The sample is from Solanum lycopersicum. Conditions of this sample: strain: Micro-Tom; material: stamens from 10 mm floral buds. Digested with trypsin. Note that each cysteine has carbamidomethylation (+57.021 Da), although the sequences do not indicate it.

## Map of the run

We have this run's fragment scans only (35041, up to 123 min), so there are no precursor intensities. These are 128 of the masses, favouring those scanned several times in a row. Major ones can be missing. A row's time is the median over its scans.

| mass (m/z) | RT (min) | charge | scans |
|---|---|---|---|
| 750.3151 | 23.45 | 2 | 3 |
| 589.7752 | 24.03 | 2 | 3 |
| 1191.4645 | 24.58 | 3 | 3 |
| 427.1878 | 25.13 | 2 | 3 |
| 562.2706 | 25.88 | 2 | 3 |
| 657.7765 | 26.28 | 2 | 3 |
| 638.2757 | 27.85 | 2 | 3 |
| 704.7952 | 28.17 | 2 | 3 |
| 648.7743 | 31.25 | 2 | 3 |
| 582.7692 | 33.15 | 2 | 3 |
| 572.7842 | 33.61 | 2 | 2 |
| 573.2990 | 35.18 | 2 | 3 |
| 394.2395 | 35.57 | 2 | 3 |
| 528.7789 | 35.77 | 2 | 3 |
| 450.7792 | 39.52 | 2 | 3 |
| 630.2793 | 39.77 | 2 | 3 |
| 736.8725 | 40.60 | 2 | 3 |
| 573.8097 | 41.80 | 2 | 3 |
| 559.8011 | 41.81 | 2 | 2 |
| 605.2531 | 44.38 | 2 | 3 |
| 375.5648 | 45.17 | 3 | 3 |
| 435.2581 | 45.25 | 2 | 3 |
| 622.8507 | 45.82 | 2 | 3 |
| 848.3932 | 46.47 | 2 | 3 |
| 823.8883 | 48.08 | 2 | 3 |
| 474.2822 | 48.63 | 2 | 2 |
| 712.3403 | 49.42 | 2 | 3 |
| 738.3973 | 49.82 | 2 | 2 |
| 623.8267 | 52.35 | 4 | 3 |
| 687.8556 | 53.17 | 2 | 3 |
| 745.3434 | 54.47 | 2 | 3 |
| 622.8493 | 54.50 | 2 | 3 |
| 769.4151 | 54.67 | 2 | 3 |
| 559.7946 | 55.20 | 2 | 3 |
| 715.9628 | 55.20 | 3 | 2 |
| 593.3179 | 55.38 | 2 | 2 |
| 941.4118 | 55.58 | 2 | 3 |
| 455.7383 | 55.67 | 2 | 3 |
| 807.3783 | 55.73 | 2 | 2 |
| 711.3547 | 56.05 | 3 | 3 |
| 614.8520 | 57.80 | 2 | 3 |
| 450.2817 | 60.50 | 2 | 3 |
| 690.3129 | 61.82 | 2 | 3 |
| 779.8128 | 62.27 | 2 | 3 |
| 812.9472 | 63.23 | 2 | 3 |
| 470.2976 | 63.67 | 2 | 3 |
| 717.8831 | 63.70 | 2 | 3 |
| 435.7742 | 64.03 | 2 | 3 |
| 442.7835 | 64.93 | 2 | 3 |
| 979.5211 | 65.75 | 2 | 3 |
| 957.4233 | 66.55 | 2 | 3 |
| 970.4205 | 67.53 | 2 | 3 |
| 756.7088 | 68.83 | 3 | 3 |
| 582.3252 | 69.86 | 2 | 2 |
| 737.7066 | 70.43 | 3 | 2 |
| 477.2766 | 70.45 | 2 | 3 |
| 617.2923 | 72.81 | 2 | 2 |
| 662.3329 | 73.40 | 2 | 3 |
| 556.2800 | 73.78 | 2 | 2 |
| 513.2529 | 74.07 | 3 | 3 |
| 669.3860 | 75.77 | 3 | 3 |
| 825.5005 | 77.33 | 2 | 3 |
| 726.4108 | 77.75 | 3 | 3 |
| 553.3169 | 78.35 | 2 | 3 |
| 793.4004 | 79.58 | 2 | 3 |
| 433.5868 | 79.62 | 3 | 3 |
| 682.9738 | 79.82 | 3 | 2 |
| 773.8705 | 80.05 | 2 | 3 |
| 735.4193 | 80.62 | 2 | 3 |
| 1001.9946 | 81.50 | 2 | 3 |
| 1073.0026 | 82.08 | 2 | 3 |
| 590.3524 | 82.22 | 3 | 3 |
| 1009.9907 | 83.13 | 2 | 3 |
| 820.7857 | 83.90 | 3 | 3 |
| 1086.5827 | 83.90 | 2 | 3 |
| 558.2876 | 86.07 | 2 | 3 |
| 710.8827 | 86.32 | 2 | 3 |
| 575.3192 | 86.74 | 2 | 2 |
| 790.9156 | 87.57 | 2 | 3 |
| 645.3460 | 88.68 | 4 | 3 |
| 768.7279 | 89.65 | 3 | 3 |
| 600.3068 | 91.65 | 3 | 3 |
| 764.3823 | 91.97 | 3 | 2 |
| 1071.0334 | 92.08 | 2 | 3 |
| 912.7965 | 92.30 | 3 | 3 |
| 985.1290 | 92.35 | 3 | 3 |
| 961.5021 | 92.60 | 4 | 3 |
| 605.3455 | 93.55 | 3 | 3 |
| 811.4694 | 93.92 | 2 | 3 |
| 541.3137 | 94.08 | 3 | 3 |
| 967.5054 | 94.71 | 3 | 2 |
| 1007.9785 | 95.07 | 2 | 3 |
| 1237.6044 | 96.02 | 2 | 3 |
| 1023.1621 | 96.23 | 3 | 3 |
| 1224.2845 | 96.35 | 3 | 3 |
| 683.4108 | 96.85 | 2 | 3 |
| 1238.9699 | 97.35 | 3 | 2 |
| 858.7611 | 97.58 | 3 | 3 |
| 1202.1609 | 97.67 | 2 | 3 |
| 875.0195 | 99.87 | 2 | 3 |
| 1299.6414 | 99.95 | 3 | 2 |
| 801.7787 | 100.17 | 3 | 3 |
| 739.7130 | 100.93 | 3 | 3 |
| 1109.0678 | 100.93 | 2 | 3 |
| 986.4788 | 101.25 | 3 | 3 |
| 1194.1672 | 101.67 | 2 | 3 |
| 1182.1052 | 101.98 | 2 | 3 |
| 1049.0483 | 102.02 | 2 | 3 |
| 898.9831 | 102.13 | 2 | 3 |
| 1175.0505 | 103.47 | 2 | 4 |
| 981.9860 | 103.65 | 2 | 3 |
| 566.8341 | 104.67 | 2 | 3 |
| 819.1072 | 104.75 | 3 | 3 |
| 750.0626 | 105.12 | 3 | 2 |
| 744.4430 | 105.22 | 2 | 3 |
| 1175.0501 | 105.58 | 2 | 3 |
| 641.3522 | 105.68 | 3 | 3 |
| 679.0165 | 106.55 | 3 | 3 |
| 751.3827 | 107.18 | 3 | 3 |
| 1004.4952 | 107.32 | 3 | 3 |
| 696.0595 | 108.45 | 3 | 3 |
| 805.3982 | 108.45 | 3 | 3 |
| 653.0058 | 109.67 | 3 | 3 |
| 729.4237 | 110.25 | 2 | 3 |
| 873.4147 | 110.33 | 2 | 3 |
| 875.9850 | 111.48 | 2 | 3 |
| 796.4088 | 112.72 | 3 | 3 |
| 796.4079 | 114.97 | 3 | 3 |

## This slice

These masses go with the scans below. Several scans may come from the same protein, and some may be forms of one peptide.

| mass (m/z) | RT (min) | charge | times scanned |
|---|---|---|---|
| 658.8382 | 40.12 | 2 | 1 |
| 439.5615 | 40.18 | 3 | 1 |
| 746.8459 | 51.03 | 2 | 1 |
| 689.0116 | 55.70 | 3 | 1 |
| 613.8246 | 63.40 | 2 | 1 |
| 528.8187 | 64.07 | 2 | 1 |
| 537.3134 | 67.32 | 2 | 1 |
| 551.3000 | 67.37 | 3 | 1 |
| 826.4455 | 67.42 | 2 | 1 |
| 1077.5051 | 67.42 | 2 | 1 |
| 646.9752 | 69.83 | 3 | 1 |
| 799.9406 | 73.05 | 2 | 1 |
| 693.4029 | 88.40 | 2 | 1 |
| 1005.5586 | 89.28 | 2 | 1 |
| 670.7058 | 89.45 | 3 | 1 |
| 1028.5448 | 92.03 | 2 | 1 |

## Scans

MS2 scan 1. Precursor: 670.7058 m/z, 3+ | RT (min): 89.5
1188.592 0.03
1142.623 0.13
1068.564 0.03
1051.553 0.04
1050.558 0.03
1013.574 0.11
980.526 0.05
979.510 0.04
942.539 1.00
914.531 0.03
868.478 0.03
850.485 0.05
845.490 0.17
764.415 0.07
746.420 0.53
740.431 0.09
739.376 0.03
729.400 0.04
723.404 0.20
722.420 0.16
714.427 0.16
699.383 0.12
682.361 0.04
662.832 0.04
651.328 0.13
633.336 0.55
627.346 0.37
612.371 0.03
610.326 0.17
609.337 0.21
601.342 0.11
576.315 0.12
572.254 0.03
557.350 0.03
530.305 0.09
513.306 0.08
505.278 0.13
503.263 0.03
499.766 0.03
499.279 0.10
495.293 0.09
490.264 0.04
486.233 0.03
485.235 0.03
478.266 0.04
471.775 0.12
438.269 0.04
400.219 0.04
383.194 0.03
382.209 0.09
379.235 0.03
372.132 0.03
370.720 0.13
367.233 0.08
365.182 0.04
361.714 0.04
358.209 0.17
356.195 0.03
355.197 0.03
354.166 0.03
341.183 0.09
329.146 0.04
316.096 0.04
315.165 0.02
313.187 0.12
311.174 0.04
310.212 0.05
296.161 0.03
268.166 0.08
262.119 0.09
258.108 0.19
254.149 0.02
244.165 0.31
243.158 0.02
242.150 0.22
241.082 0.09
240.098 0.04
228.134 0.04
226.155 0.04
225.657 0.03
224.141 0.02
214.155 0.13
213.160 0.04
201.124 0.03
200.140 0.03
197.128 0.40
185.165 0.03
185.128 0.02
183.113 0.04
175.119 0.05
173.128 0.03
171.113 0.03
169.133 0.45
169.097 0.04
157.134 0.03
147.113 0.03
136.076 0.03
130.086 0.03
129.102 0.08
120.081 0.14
First choice: QLASLNLQEAPVIGAFNPK
P(correct): 0.99
From: Uncharacterized protein (A0A3Q7FTM5)
Peak annotations: Imm-F = 120.081, y1-H2O = 129.102, y1-NH3 = 130.086, y1 = 147.113, internal LA-CO = 157.134, internal AP = 169.097, internal PV-CO = 169.133, internal IG = 171.113, internal SL-CO = 173.128, internal SL-H2O = 183.113, internal LA = 185.128, internal VI-CO = 185.165, internal PV = 197.128, internal LN-CO = 200.140, internal SL = 201.124, internal VI = 213.160, a2 = 214.155, b2-H2O = 224.141, y2-H2O = 226.155, internal LN = 228.134, internal QE-H2O = 240.098, b2 = 242.150, y2 = 244.165, internal QE = 258.108, internal FN = 262.119, internal APV = 268.166, b3-NH3 = 296.161, internal PVI = 310.212, b3 = 313.187, internal SLN = 315.165, internal QEA = 329.146, y3-NH3 = 341.183, internal NLQ = 356.195, y3 = 358.209, internal PVIG = 367.233, b4-H2O = 382.209, b4-NH3 = 383.194, b4 = 400.219, internal PVIGA = 438.269, y9^2 = 471.775, internal NLQE = 485.235, b5-H2O = 495.293, y4 = 505.278, b5 = 513.306, y5 = 576.315, b6-H2O = 609.337, b6-NH3 = 610.326, b6 = 627.346, y6 = 633.336, b7-H2O = 722.420, b7-NH3 = 723.404, y7-NH3 = 729.400, b7 = 740.431, y7 = 746.420, y8 = 845.490, b8-H2O = 850.485, y9 = 942.539, y10 = 1013.574, b10-H2O = 1050.558, b10-NH3 = 1051.553, b10 = 1068.564, y11 = 1142.623

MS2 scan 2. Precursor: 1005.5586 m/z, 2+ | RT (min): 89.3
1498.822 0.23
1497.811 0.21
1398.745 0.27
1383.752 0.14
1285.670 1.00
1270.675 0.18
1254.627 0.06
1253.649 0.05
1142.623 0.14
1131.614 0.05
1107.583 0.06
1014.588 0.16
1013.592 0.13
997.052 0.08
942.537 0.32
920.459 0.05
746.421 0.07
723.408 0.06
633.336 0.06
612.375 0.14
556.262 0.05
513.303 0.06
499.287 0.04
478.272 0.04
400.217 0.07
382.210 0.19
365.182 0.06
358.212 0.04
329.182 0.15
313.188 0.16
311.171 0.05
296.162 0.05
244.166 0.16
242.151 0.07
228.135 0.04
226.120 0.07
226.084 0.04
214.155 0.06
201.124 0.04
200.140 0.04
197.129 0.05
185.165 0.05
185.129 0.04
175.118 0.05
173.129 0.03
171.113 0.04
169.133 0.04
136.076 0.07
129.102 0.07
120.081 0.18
Same neutral mass as scan 1, at another charge and at about the same time. Shared peaks include scan 1's b5, y2, y3, y6, y7, y9, y10 and y11.
First choice: QLASLNLQEAPVIGAFNPK
P(correct): 0.99
From: Uncharacterized protein (A0A3Q7FTM5)
Peak annotations: Imm-F = 120.081, y1-H2O = 129.102, internal PV-CO = 169.133, internal IG = 171.113, internal SL-CO = 173.129, internal LA = 185.129, internal PV = 197.129, internal LN-CO = 200.140, internal SL = 201.124, a2 = 214.155, internal LN = 228.135, b2 = 242.151, y2 = 244.166, b3-NH3 = 296.162, b3 = 313.188, y3 = 358.212, b4-H2O = 382.210, b4 = 400.217, b5 = 513.303, y6 = 633.336, b7-NH3 = 723.408, y7 = 746.421, y9 = 942.537, prec-NH3^2 = 997.052, y10 = 1013.592, y10 13C = 1014.588, y11 = 1142.623, y12-NH3 = 1253.649, y12 = 1270.675, y13 = 1383.752, y14 = 1497.811, y14 13C = 1498.822

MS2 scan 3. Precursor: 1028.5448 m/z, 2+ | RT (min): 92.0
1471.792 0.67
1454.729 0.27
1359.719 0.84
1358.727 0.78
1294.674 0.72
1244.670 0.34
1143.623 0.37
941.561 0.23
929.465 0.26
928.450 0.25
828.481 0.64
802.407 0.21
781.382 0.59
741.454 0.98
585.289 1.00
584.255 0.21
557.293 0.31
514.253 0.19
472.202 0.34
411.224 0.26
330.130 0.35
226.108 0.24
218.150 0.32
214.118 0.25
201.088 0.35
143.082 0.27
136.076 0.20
First choice: AAAEELLNTSDLSPAELLAK
P(correct): 0.99
From: RNA helicase (A0A3Q7GU74)
Peak annotations: b2 = 143.082, internal AE = 201.088, b3 = 214.118, y2 = 218.150, internal AEE = 330.130, internal PAEL = 411.224, b5 = 472.202, a6 = 557.293, b6 = 585.289, y7 = 741.454, y8 = 828.481, y9 = 941.561, y11 = 1143.623, y12 = 1244.670, y13 = 1358.727, y13 13C = 1359.719, y14 = 1471.792

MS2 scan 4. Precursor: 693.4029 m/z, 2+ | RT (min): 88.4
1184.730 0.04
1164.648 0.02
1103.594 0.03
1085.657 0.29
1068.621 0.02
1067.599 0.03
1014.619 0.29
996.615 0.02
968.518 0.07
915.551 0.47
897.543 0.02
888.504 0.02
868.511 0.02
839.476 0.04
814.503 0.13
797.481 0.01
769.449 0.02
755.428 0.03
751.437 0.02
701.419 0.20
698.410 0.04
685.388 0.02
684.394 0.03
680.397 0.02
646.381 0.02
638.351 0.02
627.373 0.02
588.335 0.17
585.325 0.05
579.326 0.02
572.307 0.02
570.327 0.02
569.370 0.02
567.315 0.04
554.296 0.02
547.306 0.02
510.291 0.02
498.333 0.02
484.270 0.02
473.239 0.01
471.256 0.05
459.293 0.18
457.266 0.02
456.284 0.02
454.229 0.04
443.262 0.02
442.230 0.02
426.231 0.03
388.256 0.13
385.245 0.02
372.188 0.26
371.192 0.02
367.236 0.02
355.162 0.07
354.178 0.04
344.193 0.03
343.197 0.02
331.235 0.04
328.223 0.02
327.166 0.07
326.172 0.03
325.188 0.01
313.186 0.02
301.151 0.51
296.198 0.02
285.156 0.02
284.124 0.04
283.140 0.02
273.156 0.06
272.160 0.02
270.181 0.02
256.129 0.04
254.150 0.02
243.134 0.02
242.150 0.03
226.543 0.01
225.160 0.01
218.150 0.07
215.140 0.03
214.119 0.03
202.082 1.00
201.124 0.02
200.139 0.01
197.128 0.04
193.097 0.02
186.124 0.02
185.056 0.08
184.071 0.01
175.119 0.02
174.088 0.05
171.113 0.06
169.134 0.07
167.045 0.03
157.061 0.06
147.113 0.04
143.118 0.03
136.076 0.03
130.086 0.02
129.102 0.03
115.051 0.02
First choice: SNVAVTLLEAGLAK
P(correct): 0.99
From: Uncharacterized protein (A0A3Q7FTM5)
Peak annotations: y1-H2O = 129.102, y1-NH3 = 130.086, internal VA-CO = 143.118, y1 = 147.113, internal VA = 171.113, a2 = 174.088, b2-H2O = 184.071, b2-NH3 = 185.056, internal NV-CO = 186.124, internal TL-H2O = 197.128, y2-H2O = 200.139, y2-NH3 = 201.124, b2 = 202.082, internal NV = 214.119, internal TL = 215.140, y2 = 218.150, internal AGL = 242.150, internal LE = 243.134, internal AVT-H2O = 254.150, internal VAV = 270.181, internal AVT = 272.160, a3 = 273.156, b3-H2O = 283.140, b3-NH3 = 284.124, internal NVA = 285.156, b3 = 301.151, internal AGLA = 313.186, internal TLL = 328.223, y3 = 331.235, a4 = 344.193, b4-H2O = 354.178, b4-NH3 = 355.162, internal LEAG = 371.192, b4 = 372.188, internal AVTL = 385.245, y4 = 388.256, a5 = 443.262, b5-NH3 = 454.229, internal TLLE = 457.266, y5 = 459.293, b5 = 471.256, b6-H2O = 554.296, y6-H2O = 570.327, b6 = 572.307, y6 = 588.335, prec-H2O^2 = 684.394, b7 = 685.388, y7 = 701.419, y8-NH3 = 797.481, y8 = 814.503, y9-H2O = 897.543, y9 = 915.551, y10-H2O = 996.615, y10 = 1014.619, y11-NH3 = 1068.621, y11 = 1085.657, y12 = 1184.730
Further peaks fit a co-eluting peptide: GYPVEFLIQYR/2 at m/z 692.87, with y1 = 175.119, y4 = 579.326, y6 = 839.476, y7 = 968.518, y9 = 1164.648

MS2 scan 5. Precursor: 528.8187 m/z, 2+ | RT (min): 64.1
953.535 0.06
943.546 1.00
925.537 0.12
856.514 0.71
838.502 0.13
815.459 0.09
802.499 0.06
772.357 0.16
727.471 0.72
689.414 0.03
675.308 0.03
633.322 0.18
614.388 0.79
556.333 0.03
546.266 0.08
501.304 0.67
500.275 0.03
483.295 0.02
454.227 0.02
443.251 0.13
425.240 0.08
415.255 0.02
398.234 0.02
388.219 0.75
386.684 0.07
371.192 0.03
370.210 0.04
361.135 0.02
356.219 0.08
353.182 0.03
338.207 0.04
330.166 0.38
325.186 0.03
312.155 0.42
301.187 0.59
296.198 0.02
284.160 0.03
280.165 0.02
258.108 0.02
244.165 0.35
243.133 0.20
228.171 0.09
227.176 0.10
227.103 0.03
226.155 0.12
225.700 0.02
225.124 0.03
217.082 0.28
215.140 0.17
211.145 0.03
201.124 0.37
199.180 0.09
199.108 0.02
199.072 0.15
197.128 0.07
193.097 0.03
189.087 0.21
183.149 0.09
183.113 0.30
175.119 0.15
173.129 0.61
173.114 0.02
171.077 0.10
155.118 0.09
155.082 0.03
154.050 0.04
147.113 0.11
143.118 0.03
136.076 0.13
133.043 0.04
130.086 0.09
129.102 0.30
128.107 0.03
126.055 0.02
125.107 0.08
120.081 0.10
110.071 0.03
First choice: LSELLLSGPK
P(correct): 0.99
From: Uncharacterized protein (A0A3Q7FTM5)
Peak annotations: y1-H2O = 129.102, y1-NH3 = 130.086, y1 = 147.113, internal GP = 155.082, a2 = 173.129, b2-H2O = 183.113, internal SE-CO = 189.087, internal SE-H2O = 199.072, internal LL-CO = 199.180, b2 = 201.124, internal EL-CO = 215.140, internal SE = 217.082, internal EL-H2O = 225.124, y2-H2O = 226.155, internal LL = 227.176, internal EL = 243.133, y2 = 244.165, y3-NH3 = 284.160, y3 = 301.187, b3-H2O = 312.155, b3 = 330.166, internal ELL-H2O = 338.207, internal ELL = 356.219, y4-H2O = 370.210, y4-NH3 = 371.192, y4 = 388.219, a4 = 415.255, b4-H2O = 425.240, b4 = 443.251, y5-H2O = 483.295, y5 = 501.304, b5 = 556.333, y6 = 614.388, y7 = 727.471, y8-H2O = 838.502, y8 = 856.514, y9-H2O = 925.537, y9 = 943.546

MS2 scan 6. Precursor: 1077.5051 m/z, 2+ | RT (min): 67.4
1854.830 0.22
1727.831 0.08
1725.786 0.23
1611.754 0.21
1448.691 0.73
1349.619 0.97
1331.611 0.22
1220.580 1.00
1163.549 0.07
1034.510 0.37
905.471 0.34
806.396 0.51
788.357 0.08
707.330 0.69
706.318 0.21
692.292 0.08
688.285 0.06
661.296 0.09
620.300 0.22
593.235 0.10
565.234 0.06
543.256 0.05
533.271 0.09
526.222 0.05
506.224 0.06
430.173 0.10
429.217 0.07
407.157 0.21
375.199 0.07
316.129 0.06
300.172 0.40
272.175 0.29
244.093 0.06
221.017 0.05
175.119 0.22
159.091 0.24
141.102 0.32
First choice: IWENYVEGEEVVSSGTAER
P(correct): 0.99
From: Uncharacterized protein (A0A3Q7FTM5)
Peak annotations: Imm-W = 159.091, y1 = 175.119, internal EN = 244.093, a2 = 272.175, b2 = 300.172, internal WE = 316.129, y3 = 375.199, internal ENY = 407.157, b3 = 429.217, internal WEN = 430.173, internal ENYV = 506.224, b4-NH3 = 526.222, y5 = 533.271, b4 = 543.256, internal WENY = 593.235, y6 = 620.300, b5 = 706.318, y7 = 707.330, b6-NH3 = 788.357, y8 = 806.396, y9 = 905.471, y10 = 1034.510, y11 = 1163.549, y12 = 1220.580, y13-H2O = 1331.611, y13 = 1349.619, y14 = 1448.691, y15 = 1611.754, y16 = 1725.786, y17 = 1854.830

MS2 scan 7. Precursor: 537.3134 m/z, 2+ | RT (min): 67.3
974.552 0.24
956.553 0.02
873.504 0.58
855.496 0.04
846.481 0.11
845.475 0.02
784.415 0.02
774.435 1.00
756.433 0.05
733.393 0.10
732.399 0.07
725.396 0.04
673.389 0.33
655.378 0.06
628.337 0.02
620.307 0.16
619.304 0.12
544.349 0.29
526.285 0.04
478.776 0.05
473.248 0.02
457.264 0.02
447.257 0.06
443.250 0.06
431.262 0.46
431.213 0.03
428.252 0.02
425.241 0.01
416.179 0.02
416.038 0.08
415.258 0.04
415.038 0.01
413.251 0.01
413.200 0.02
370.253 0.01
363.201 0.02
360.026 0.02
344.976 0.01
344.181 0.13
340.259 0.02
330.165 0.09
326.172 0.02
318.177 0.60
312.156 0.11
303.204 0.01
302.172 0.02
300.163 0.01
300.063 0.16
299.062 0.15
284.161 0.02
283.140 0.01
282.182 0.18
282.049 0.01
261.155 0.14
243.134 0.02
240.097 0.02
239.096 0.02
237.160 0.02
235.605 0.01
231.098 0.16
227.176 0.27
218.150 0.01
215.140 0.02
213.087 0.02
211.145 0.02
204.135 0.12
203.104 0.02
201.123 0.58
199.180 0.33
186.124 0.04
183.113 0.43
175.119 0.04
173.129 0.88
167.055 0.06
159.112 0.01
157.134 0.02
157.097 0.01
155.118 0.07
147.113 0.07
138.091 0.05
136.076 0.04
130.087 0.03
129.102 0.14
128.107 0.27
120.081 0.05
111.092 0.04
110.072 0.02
First choice: VTVTEILGGGK
P(correct): 0.99
From: Uncharacterized protein (A0A3Q7FTM5)
Peak annotations: y1-H2O = 129.102, y1-NH3 = 130.087, y1 = 147.113, a2 = 173.129, b2-H2O = 183.113, y2-H2O = 186.124, internal IL-CO = 199.180, b2 = 201.123, internal TE-CO = 203.104, y2 = 204.135, internal TE-H2O = 213.087, internal EI-CO = 215.140, internal IL = 227.176, internal TE = 231.098, internal EI = 243.134, y3 = 261.155, b3-H2O = 282.182, internal TVT-H2O = 284.161, internal TVT = 302.172, internal VTE-H2O = 312.156, y4 = 318.177, internal TEI-H2O = 326.172, internal VTE = 330.165, internal TEI = 344.181, y9-H2O^2 = 428.252, internal TVTE = 431.213, y5 = 431.262, internal VTEI = 443.250, internal TEIL = 457.264, y10-H2O^2 = 478.776, y6 = 544.349, y7-H2O = 655.378, y7 = 673.389, y8 = 774.435, y9-H2O = 855.496, y9 = 873.504, y10 = 974.552

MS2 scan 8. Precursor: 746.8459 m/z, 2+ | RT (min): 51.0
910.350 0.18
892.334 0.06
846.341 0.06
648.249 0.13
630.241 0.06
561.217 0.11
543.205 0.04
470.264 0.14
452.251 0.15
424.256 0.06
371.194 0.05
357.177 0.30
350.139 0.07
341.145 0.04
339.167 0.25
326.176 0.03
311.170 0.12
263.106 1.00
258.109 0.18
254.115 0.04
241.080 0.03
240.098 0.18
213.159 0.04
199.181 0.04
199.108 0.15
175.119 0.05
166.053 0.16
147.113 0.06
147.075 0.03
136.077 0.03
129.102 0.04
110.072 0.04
First choice: no peptide assigned

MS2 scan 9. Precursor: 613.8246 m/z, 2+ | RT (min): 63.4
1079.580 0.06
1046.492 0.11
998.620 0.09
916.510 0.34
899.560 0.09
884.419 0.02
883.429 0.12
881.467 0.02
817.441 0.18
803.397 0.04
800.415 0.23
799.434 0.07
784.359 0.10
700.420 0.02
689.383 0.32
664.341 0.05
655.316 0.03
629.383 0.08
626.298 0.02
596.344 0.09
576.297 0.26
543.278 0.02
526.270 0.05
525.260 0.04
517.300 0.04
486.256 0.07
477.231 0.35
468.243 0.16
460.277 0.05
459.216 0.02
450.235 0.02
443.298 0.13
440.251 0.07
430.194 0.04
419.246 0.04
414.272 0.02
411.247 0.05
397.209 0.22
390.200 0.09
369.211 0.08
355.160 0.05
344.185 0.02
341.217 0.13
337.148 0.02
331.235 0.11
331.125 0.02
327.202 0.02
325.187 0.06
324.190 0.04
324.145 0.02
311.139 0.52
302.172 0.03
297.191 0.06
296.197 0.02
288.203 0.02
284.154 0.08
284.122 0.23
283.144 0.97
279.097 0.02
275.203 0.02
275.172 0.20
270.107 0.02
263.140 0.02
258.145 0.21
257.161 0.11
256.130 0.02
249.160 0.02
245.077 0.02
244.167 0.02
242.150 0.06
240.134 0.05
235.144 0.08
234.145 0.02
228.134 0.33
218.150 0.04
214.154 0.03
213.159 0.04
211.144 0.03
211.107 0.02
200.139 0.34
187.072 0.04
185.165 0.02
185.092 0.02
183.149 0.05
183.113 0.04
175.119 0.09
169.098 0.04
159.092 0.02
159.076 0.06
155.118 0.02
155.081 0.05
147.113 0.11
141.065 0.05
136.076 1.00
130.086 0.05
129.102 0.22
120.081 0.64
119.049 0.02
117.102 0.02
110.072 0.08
First choice: FYVQLVSDQK
P(correct): 0.99
From: Uncharacterized protein (A0A3Q7FTM5)
Peak annotations: Imm-F = 120.081, y1-H2O = 129.102, y1-NH3 = 130.086, Imm-Y = 136.076, y1 = 147.113, internal LV-CO = 185.165, internal VQ-CO = 200.139, internal LV = 213.159, internal QL-CO = 214.154, internal VQ = 228.134, internal YV-CO = 235.144, internal QL = 242.150, y2-H2O = 257.161, y2-NH3 = 258.145, internal YV = 263.140, y2 = 275.172, a2 = 283.144, b2 = 311.139, internal SDQ = 331.125, internal VQL = 341.217, y3 = 390.200, internal VSDQ = 430.194, y4-H2O = 459.216, y4 = 477.231, y5 = 576.297, y6 = 689.383, y7-H2O = 799.434, y7-NH3 = 800.415, y7 = 817.441, y8 = 916.510, y9 = 1079.580

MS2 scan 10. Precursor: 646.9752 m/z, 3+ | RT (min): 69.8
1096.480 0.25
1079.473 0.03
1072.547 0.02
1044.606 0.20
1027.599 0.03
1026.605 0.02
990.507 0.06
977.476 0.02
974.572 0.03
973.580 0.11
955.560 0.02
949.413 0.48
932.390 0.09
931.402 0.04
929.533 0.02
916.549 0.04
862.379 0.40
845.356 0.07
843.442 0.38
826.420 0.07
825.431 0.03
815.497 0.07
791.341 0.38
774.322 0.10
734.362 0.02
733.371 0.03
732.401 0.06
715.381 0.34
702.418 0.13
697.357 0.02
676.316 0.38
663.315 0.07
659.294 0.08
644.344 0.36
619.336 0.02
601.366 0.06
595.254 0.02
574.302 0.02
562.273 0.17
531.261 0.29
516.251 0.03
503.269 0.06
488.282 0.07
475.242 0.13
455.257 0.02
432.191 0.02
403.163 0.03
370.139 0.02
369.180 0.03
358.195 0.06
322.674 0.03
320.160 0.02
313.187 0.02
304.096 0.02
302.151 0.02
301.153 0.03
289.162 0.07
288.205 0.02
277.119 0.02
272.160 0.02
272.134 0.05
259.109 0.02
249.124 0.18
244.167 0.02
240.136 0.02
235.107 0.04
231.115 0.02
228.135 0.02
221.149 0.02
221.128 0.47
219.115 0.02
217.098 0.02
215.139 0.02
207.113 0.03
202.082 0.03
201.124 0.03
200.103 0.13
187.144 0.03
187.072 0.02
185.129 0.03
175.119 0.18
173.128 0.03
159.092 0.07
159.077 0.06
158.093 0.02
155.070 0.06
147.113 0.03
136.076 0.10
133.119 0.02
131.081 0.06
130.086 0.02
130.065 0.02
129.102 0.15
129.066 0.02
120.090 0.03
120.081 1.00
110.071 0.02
First choice: KGDMVLAQFSADNSWNR
P(correct): 0.99
From: Uncharacterized protein (A0A3Q7FTM5)
Peak annotations: Imm-F = 120.081, internal SA-CO = 131.081, y1-NH3 = 158.093, internal SA = 159.077, Imm-W = 159.092, y1 = 175.119, internal LA = 185.129, internal AD = 187.072, internal AQ = 200.103, internal NS = 202.082, internal FS-CO = 207.113, internal FS-H2O = 217.098, internal MV = 231.115, internal FS = 235.107, y2-NH3 = 272.134, y2 = 289.162, b3 = 301.153, internal GDM = 304.096, internal LAQ = 313.187, b6^2 = 322.674, b7^2 = 358.195, internal GDMV = 403.163, b4 = 432.191, y3 = 475.242, b5 = 531.261, y4 = 562.273, b6 = 644.344, y5-NH3 = 659.294, y5 = 676.316, b7 = 715.381, y6-NH3 = 774.322, y6 = 791.341, b8-H2O = 825.431, b8-NH3 = 826.420, b8 = 843.442, y7-NH3 = 845.356, y7 = 862.379, y8-H2O = 931.402, y8-NH3 = 932.390, y8 = 949.413, b9 = 990.507, y9 = 1096.480

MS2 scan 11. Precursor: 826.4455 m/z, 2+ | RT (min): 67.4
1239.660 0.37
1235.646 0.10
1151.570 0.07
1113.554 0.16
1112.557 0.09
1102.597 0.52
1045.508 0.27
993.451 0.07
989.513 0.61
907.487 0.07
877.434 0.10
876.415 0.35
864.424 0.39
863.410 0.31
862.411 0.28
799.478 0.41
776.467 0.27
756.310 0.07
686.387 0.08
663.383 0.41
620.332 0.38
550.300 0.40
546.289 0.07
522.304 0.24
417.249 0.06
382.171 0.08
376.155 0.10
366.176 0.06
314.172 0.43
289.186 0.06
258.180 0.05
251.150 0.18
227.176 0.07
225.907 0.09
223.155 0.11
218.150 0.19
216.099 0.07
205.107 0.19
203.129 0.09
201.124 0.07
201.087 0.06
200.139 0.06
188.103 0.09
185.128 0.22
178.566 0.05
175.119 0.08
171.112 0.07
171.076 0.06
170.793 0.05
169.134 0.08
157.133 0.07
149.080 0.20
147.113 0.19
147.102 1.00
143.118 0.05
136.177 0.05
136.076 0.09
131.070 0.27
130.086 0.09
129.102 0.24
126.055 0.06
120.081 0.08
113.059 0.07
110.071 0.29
First choice: IAEVHLLMQAEQAAK
P(correct): 0.99
From: Uncharacterized protein (A0A3Q7FTM5)
Peak annotations: Imm-H = 110.071, y1-H2O = 129.102, y1-NH3 = 130.086, y1 = 147.113, a2 = 157.133, b2 = 185.128, y2-H2O = 200.139, internal AE = 201.087, y2-NH3 = 201.124, y2 = 218.150, internal HL-CO = 223.155, internal LL = 227.176, internal HL = 251.150, y3 = 289.186, b3 = 314.172, internal EVH = 366.176, y4 = 417.249, a5 = 522.304, y5 = 546.289, b5 = 550.300, y11^2 = 620.332, b6 = 663.383, b7 = 776.467, y9 = 989.513, y10 = 1102.597, b11 = 1235.646, y11 = 1239.660

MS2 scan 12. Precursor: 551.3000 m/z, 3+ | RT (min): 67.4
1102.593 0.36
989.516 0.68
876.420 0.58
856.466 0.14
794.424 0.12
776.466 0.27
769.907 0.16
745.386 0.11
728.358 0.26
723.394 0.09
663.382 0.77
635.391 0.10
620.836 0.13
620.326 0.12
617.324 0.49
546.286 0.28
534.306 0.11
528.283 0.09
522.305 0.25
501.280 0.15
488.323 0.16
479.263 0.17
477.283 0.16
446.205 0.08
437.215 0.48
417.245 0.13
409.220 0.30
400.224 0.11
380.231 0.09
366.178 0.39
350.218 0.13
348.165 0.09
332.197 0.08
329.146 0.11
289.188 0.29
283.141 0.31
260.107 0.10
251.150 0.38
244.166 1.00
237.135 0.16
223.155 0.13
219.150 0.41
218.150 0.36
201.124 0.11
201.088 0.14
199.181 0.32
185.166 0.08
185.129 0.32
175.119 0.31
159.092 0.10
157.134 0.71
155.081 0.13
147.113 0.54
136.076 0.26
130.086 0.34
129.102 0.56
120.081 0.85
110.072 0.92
Same neutral mass as scan 11, at another charge and at about the same time. Shared peaks include scan 11's y1, y2, y3, y4, y5, y9, y10 and y11^2.
First choice: IAEVHLLMQAEQAAK
P(correct): 0.99
From: Uncharacterized protein (A0A3Q7FTM5)
Peak annotations: Imm-H = 110.072, y1-H2O = 129.102, y1-NH3 = 130.086, y1 = 147.113, a2 = 157.134, b2 = 185.129, internal AE = 201.088, y2-NH3 = 201.124, y2 = 218.150, internal HL-CO = 223.155, internal VH = 237.135, internal HL = 251.150, internal MQ = 260.107, y3 = 289.188, internal QAE = 329.146, b6^2 = 332.197, internal EVH-H2O = 348.165, internal VHL = 350.218, internal EVH = 366.178, y4-NH3 = 400.224, y4 = 417.245, internal AEVH = 437.215, internal EVHL = 479.263, y5-H2O = 528.283, y5 = 546.286, y6 = 617.324, y11^2 = 620.326, a6 = 635.391, b6 = 663.382, y7-NH3 = 728.358, y7 = 745.386, y14^2 = 769.907, b7 = 776.466, y8 = 876.420, y9 = 989.516, y10 = 1102.593

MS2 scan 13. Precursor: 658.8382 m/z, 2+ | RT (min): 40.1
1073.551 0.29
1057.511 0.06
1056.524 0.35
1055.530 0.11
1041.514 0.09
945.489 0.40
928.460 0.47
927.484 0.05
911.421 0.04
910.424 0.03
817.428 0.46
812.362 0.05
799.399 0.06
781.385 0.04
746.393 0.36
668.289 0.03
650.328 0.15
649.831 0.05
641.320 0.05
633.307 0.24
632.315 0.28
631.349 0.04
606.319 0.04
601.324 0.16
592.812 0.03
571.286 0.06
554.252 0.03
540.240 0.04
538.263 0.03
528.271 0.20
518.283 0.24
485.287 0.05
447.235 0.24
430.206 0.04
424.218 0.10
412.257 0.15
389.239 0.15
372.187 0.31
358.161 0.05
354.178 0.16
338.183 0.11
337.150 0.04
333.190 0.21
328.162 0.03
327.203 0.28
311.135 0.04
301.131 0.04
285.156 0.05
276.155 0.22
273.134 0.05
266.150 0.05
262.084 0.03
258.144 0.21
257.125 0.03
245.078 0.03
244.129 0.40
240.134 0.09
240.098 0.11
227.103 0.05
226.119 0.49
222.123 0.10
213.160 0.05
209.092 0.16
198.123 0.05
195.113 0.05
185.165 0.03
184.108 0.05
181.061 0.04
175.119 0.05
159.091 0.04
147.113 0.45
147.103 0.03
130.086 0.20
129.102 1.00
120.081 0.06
First choice: DKQQALDELEK
P(correct): 0.99
From: Uncharacterized protein (A0A3Q7FTM5)
Peak annotations: y1-H2O = 129.102, y1-NH3 = 130.086, y1 = 147.113, b2-H2O = 226.119, b2-NH3 = 227.103, b2 = 244.129, internal DE = 245.078, internal QQ = 257.125, y2-H2O = 258.144, y2 = 276.155, internal QQA = 328.162, b3-H2O = 354.178, internal LDE = 358.161, b3 = 372.187, y3 = 389.239, y4 = 518.283, y9-H2O^2 = 528.271, b5-NH3 = 554.252, b5 = 571.286, y10-NH3^2 = 592.812, y10^2 = 601.324, y5 = 633.307, prec-H2O^2 = 649.831, prec-NH3^2 = 650.328, y6 = 746.393, b7-H2O = 781.385, b7 = 799.399, y7 = 817.428, b8-H2O = 910.424, b8-H2O 13C = 911.421, y8-H2O = 927.484, y8-NH3 = 928.460, y8 = 945.489, b9 = 1041.514, y9-H2O = 1055.530, y9-NH3 = 1056.524, y9 = 1073.551

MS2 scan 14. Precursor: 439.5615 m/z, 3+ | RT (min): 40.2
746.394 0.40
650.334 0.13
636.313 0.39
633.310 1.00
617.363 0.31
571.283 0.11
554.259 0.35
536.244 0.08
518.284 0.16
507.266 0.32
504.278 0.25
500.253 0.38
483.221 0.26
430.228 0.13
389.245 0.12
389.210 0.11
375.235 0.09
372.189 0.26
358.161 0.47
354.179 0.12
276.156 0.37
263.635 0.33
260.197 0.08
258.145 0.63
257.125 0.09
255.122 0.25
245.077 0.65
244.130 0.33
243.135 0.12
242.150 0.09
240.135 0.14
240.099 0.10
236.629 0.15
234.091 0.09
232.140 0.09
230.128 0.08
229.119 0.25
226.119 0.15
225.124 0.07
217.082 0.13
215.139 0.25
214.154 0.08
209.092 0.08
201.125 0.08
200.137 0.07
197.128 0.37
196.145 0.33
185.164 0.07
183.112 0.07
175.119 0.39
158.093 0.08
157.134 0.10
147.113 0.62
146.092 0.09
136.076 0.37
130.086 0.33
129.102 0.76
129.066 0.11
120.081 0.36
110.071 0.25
The same neutral mass as scan 13, in a different charge state and at about the same time. Shared peaks include scan 13's b3, b5, y1, y2, y3, y4, y5 and y6.
First choice: DKQQALDELEK
P(correct): 0.99
From: Uncharacterized protein (A0A3Q7FTM5)
Peak annotations: y1-H2O = 129.102, y1-NH3 = 130.086, y1 = 147.113, b2-H2O = 226.119, b2 = 244.130, y2-H2O = 258.145, y2 = 276.156, b3-H2O = 354.179, internal LDE = 358.161, b3 = 372.189, y3 = 389.245, b4-NH3 = 483.221, b4 = 500.253, y4 = 518.284, b5-NH3 = 554.259, b5 = 571.283, y5 = 633.310, y6 = 746.394

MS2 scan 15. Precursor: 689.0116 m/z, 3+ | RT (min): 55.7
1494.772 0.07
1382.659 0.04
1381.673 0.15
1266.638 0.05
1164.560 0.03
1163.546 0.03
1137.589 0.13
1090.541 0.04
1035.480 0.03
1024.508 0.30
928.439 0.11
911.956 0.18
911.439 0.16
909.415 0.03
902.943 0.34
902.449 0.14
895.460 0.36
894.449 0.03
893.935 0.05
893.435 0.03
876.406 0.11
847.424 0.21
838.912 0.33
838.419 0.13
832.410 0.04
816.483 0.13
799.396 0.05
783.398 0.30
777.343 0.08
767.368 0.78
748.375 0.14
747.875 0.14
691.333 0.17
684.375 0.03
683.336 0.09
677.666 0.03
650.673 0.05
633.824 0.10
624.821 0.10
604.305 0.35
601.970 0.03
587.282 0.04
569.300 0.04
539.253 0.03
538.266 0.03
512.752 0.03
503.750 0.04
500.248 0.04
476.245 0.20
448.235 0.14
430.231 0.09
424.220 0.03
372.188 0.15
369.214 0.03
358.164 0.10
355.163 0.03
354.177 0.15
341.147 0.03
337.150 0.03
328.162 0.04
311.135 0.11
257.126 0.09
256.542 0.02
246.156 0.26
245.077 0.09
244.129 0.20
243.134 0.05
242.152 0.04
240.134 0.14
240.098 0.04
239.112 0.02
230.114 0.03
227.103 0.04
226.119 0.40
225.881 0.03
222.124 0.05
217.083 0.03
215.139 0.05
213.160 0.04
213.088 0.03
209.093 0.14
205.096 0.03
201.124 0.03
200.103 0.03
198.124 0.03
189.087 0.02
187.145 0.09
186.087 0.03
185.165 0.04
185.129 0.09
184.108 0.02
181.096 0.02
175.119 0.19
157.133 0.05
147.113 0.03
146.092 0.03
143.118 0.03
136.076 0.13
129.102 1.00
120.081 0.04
Compared with scan 14, this peptide measures about 748.35 Da heavier. Recurring here: that scan's b2, b3 and b4. Moved by the same mass: scan 14's y1 to 895.460 (y7 here), y2 to 1024.508 (y8 here), y3 to 1137.589 (y9 here), y4 to 1266.638 (y10 here), y5 to 1381.673 (y11 here).
First choice: DKQQALDELEKYQTEAR
P(correct): 0.99
From: Uncharacterized protein (A0A3Q7FTM5)
Peak annotations: Imm-Y = 136.076, internal AL-CO = 157.133, y1 = 175.119, internal AL = 185.129, internal QA = 200.103, internal EL-CO = 215.139, internal DE-CO = 217.083, b2-H2O = 226.119, b2-NH3 = 227.103, y4-NH3^2 = 230.114, internal EL = 243.134, b2 = 244.129, internal DE = 245.077, y2 = 246.156, internal QQ = 257.126, internal QQA = 328.162, b3-H2O = 354.177, b3-NH3 = 355.163, internal LDE = 358.164, b3 = 372.188, y7^2 = 448.235, y4 = 476.245, b4 = 500.248, y8-H2O^2 = 503.750, y8^2 = 512.752, y9^2 = 569.300, y5-NH3 = 587.282, y5 = 604.305, y10-H2O^2 = 624.821, y10^2 = 633.824, y16^3 = 650.673, prec-NH3^3 = 683.336, b6 = 684.375, y11^2 = 691.333, y12^2 = 747.875, y12^2 13C = 748.375, y6 = 767.368, y13^2 = 783.398, b7 = 799.396, y14-H2O^2 = 838.419, y14-NH3^2 = 838.912, y14^2 = 847.424, y7 = 895.460, y15-H2O^2 = 902.449, y15-NH3^2 = 902.943, b8 = 928.439, y8 = 1024.508, y9 = 1137.589, y10 = 1266.638, y11 = 1381.673

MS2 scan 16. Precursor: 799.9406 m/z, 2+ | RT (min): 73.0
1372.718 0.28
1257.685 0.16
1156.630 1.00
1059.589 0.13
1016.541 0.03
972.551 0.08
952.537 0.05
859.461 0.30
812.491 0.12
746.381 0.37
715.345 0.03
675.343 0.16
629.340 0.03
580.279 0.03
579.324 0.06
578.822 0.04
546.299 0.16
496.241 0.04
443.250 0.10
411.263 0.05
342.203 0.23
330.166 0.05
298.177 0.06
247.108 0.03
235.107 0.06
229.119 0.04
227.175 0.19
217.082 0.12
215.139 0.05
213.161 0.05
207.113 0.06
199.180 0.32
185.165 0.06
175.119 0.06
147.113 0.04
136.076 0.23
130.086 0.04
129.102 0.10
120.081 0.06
First choice: ILDTPSLLAEGSAGVR
P(correct): 0.99
From: Uncharacterized protein (LOC101257258, A0A3Q7G391)
Peak annotations: y1 = 175.119, a2 = 199.180, internal DT = 217.082, b2 = 227.175, internal LD = 229.119, internal PSL = 298.177, internal LDT = 330.166, b3 = 342.203, internal PSLL = 411.263, b4 = 443.250, y6 = 546.299, y12^2 = 578.822, y12^2 13C = 579.324, y13^2 = 629.340, y7 = 675.343, y8 = 746.381, y9 = 859.461, y10 = 972.551, y11 = 1059.589, y12 = 1156.630, y13 = 1257.685, y14 = 1372.718

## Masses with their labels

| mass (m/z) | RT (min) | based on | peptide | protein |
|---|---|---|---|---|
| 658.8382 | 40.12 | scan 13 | DKQQALDELEK | Uncharacterized protein (A0A3Q7FTM5) |
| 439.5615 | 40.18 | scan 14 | DKQQALDELEK | Uncharacterized protein (A0A3Q7FTM5) |
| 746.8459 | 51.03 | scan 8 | unknown | - |
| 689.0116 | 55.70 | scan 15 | DKQQALDELEKYQTEAR | Uncharacterized protein (A0A3Q7FTM5) |
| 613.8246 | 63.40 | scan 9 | FYVQLVSDQK | Uncharacterized protein (A0A3Q7FTM5) |
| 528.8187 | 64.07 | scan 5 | LSELLLSGPK | Uncharacterized protein (A0A3Q7FTM5) |
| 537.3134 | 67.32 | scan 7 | VTVTEILGGGK | Uncharacterized protein (A0A3Q7FTM5) |
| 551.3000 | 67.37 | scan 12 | IAEVHLLMQAEQAAK | Uncharacterized protein (A0A3Q7FTM5) |
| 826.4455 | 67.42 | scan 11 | IAEVHLLMQAEQAAK | Uncharacterized protein (A0A3Q7FTM5) |
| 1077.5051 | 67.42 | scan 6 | IWENYVEGEEVVSSGTAER | Uncharacterized protein (A0A3Q7FTM5) |
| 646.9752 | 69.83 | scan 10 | KGDMVLAQFSADNSWNR | Uncharacterized protein (A0A3Q7FTM5) |
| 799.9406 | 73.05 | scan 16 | ILDTPSLLAEGSAGVR | Uncharacterized protein (A0A3Q7G391) |
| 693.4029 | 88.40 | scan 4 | SNVAVTLLEAGLAK | Uncharacterized protein (A0A3Q7FTM5) |
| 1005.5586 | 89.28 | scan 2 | QLASLNLQEAPVIGAFNPK | Uncharacterized protein (A0A3Q7FTM5) |
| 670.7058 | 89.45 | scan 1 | QLASLNLQEAPVIGAFNPK | Uncharacterized protein (A0A3Q7FTM5) |
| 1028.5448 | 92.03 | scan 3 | AAAEELLNTSDLSPAELLAK | RNA helicase (A0A3Q7GU74) |

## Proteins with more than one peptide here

- Scans 1, 2, 4, 5, 6, 7, 9, 10, 11, 12, 13, 14 and 15: 10 peptides of Uncharacterized protein (A0A3Q7FTM5). These scans cover residues 1335-1348, 1358-1372, 1383-1401, 1409-1429, 1436-1471, 1546-1555 and 1615-1631 of its 1659 residues.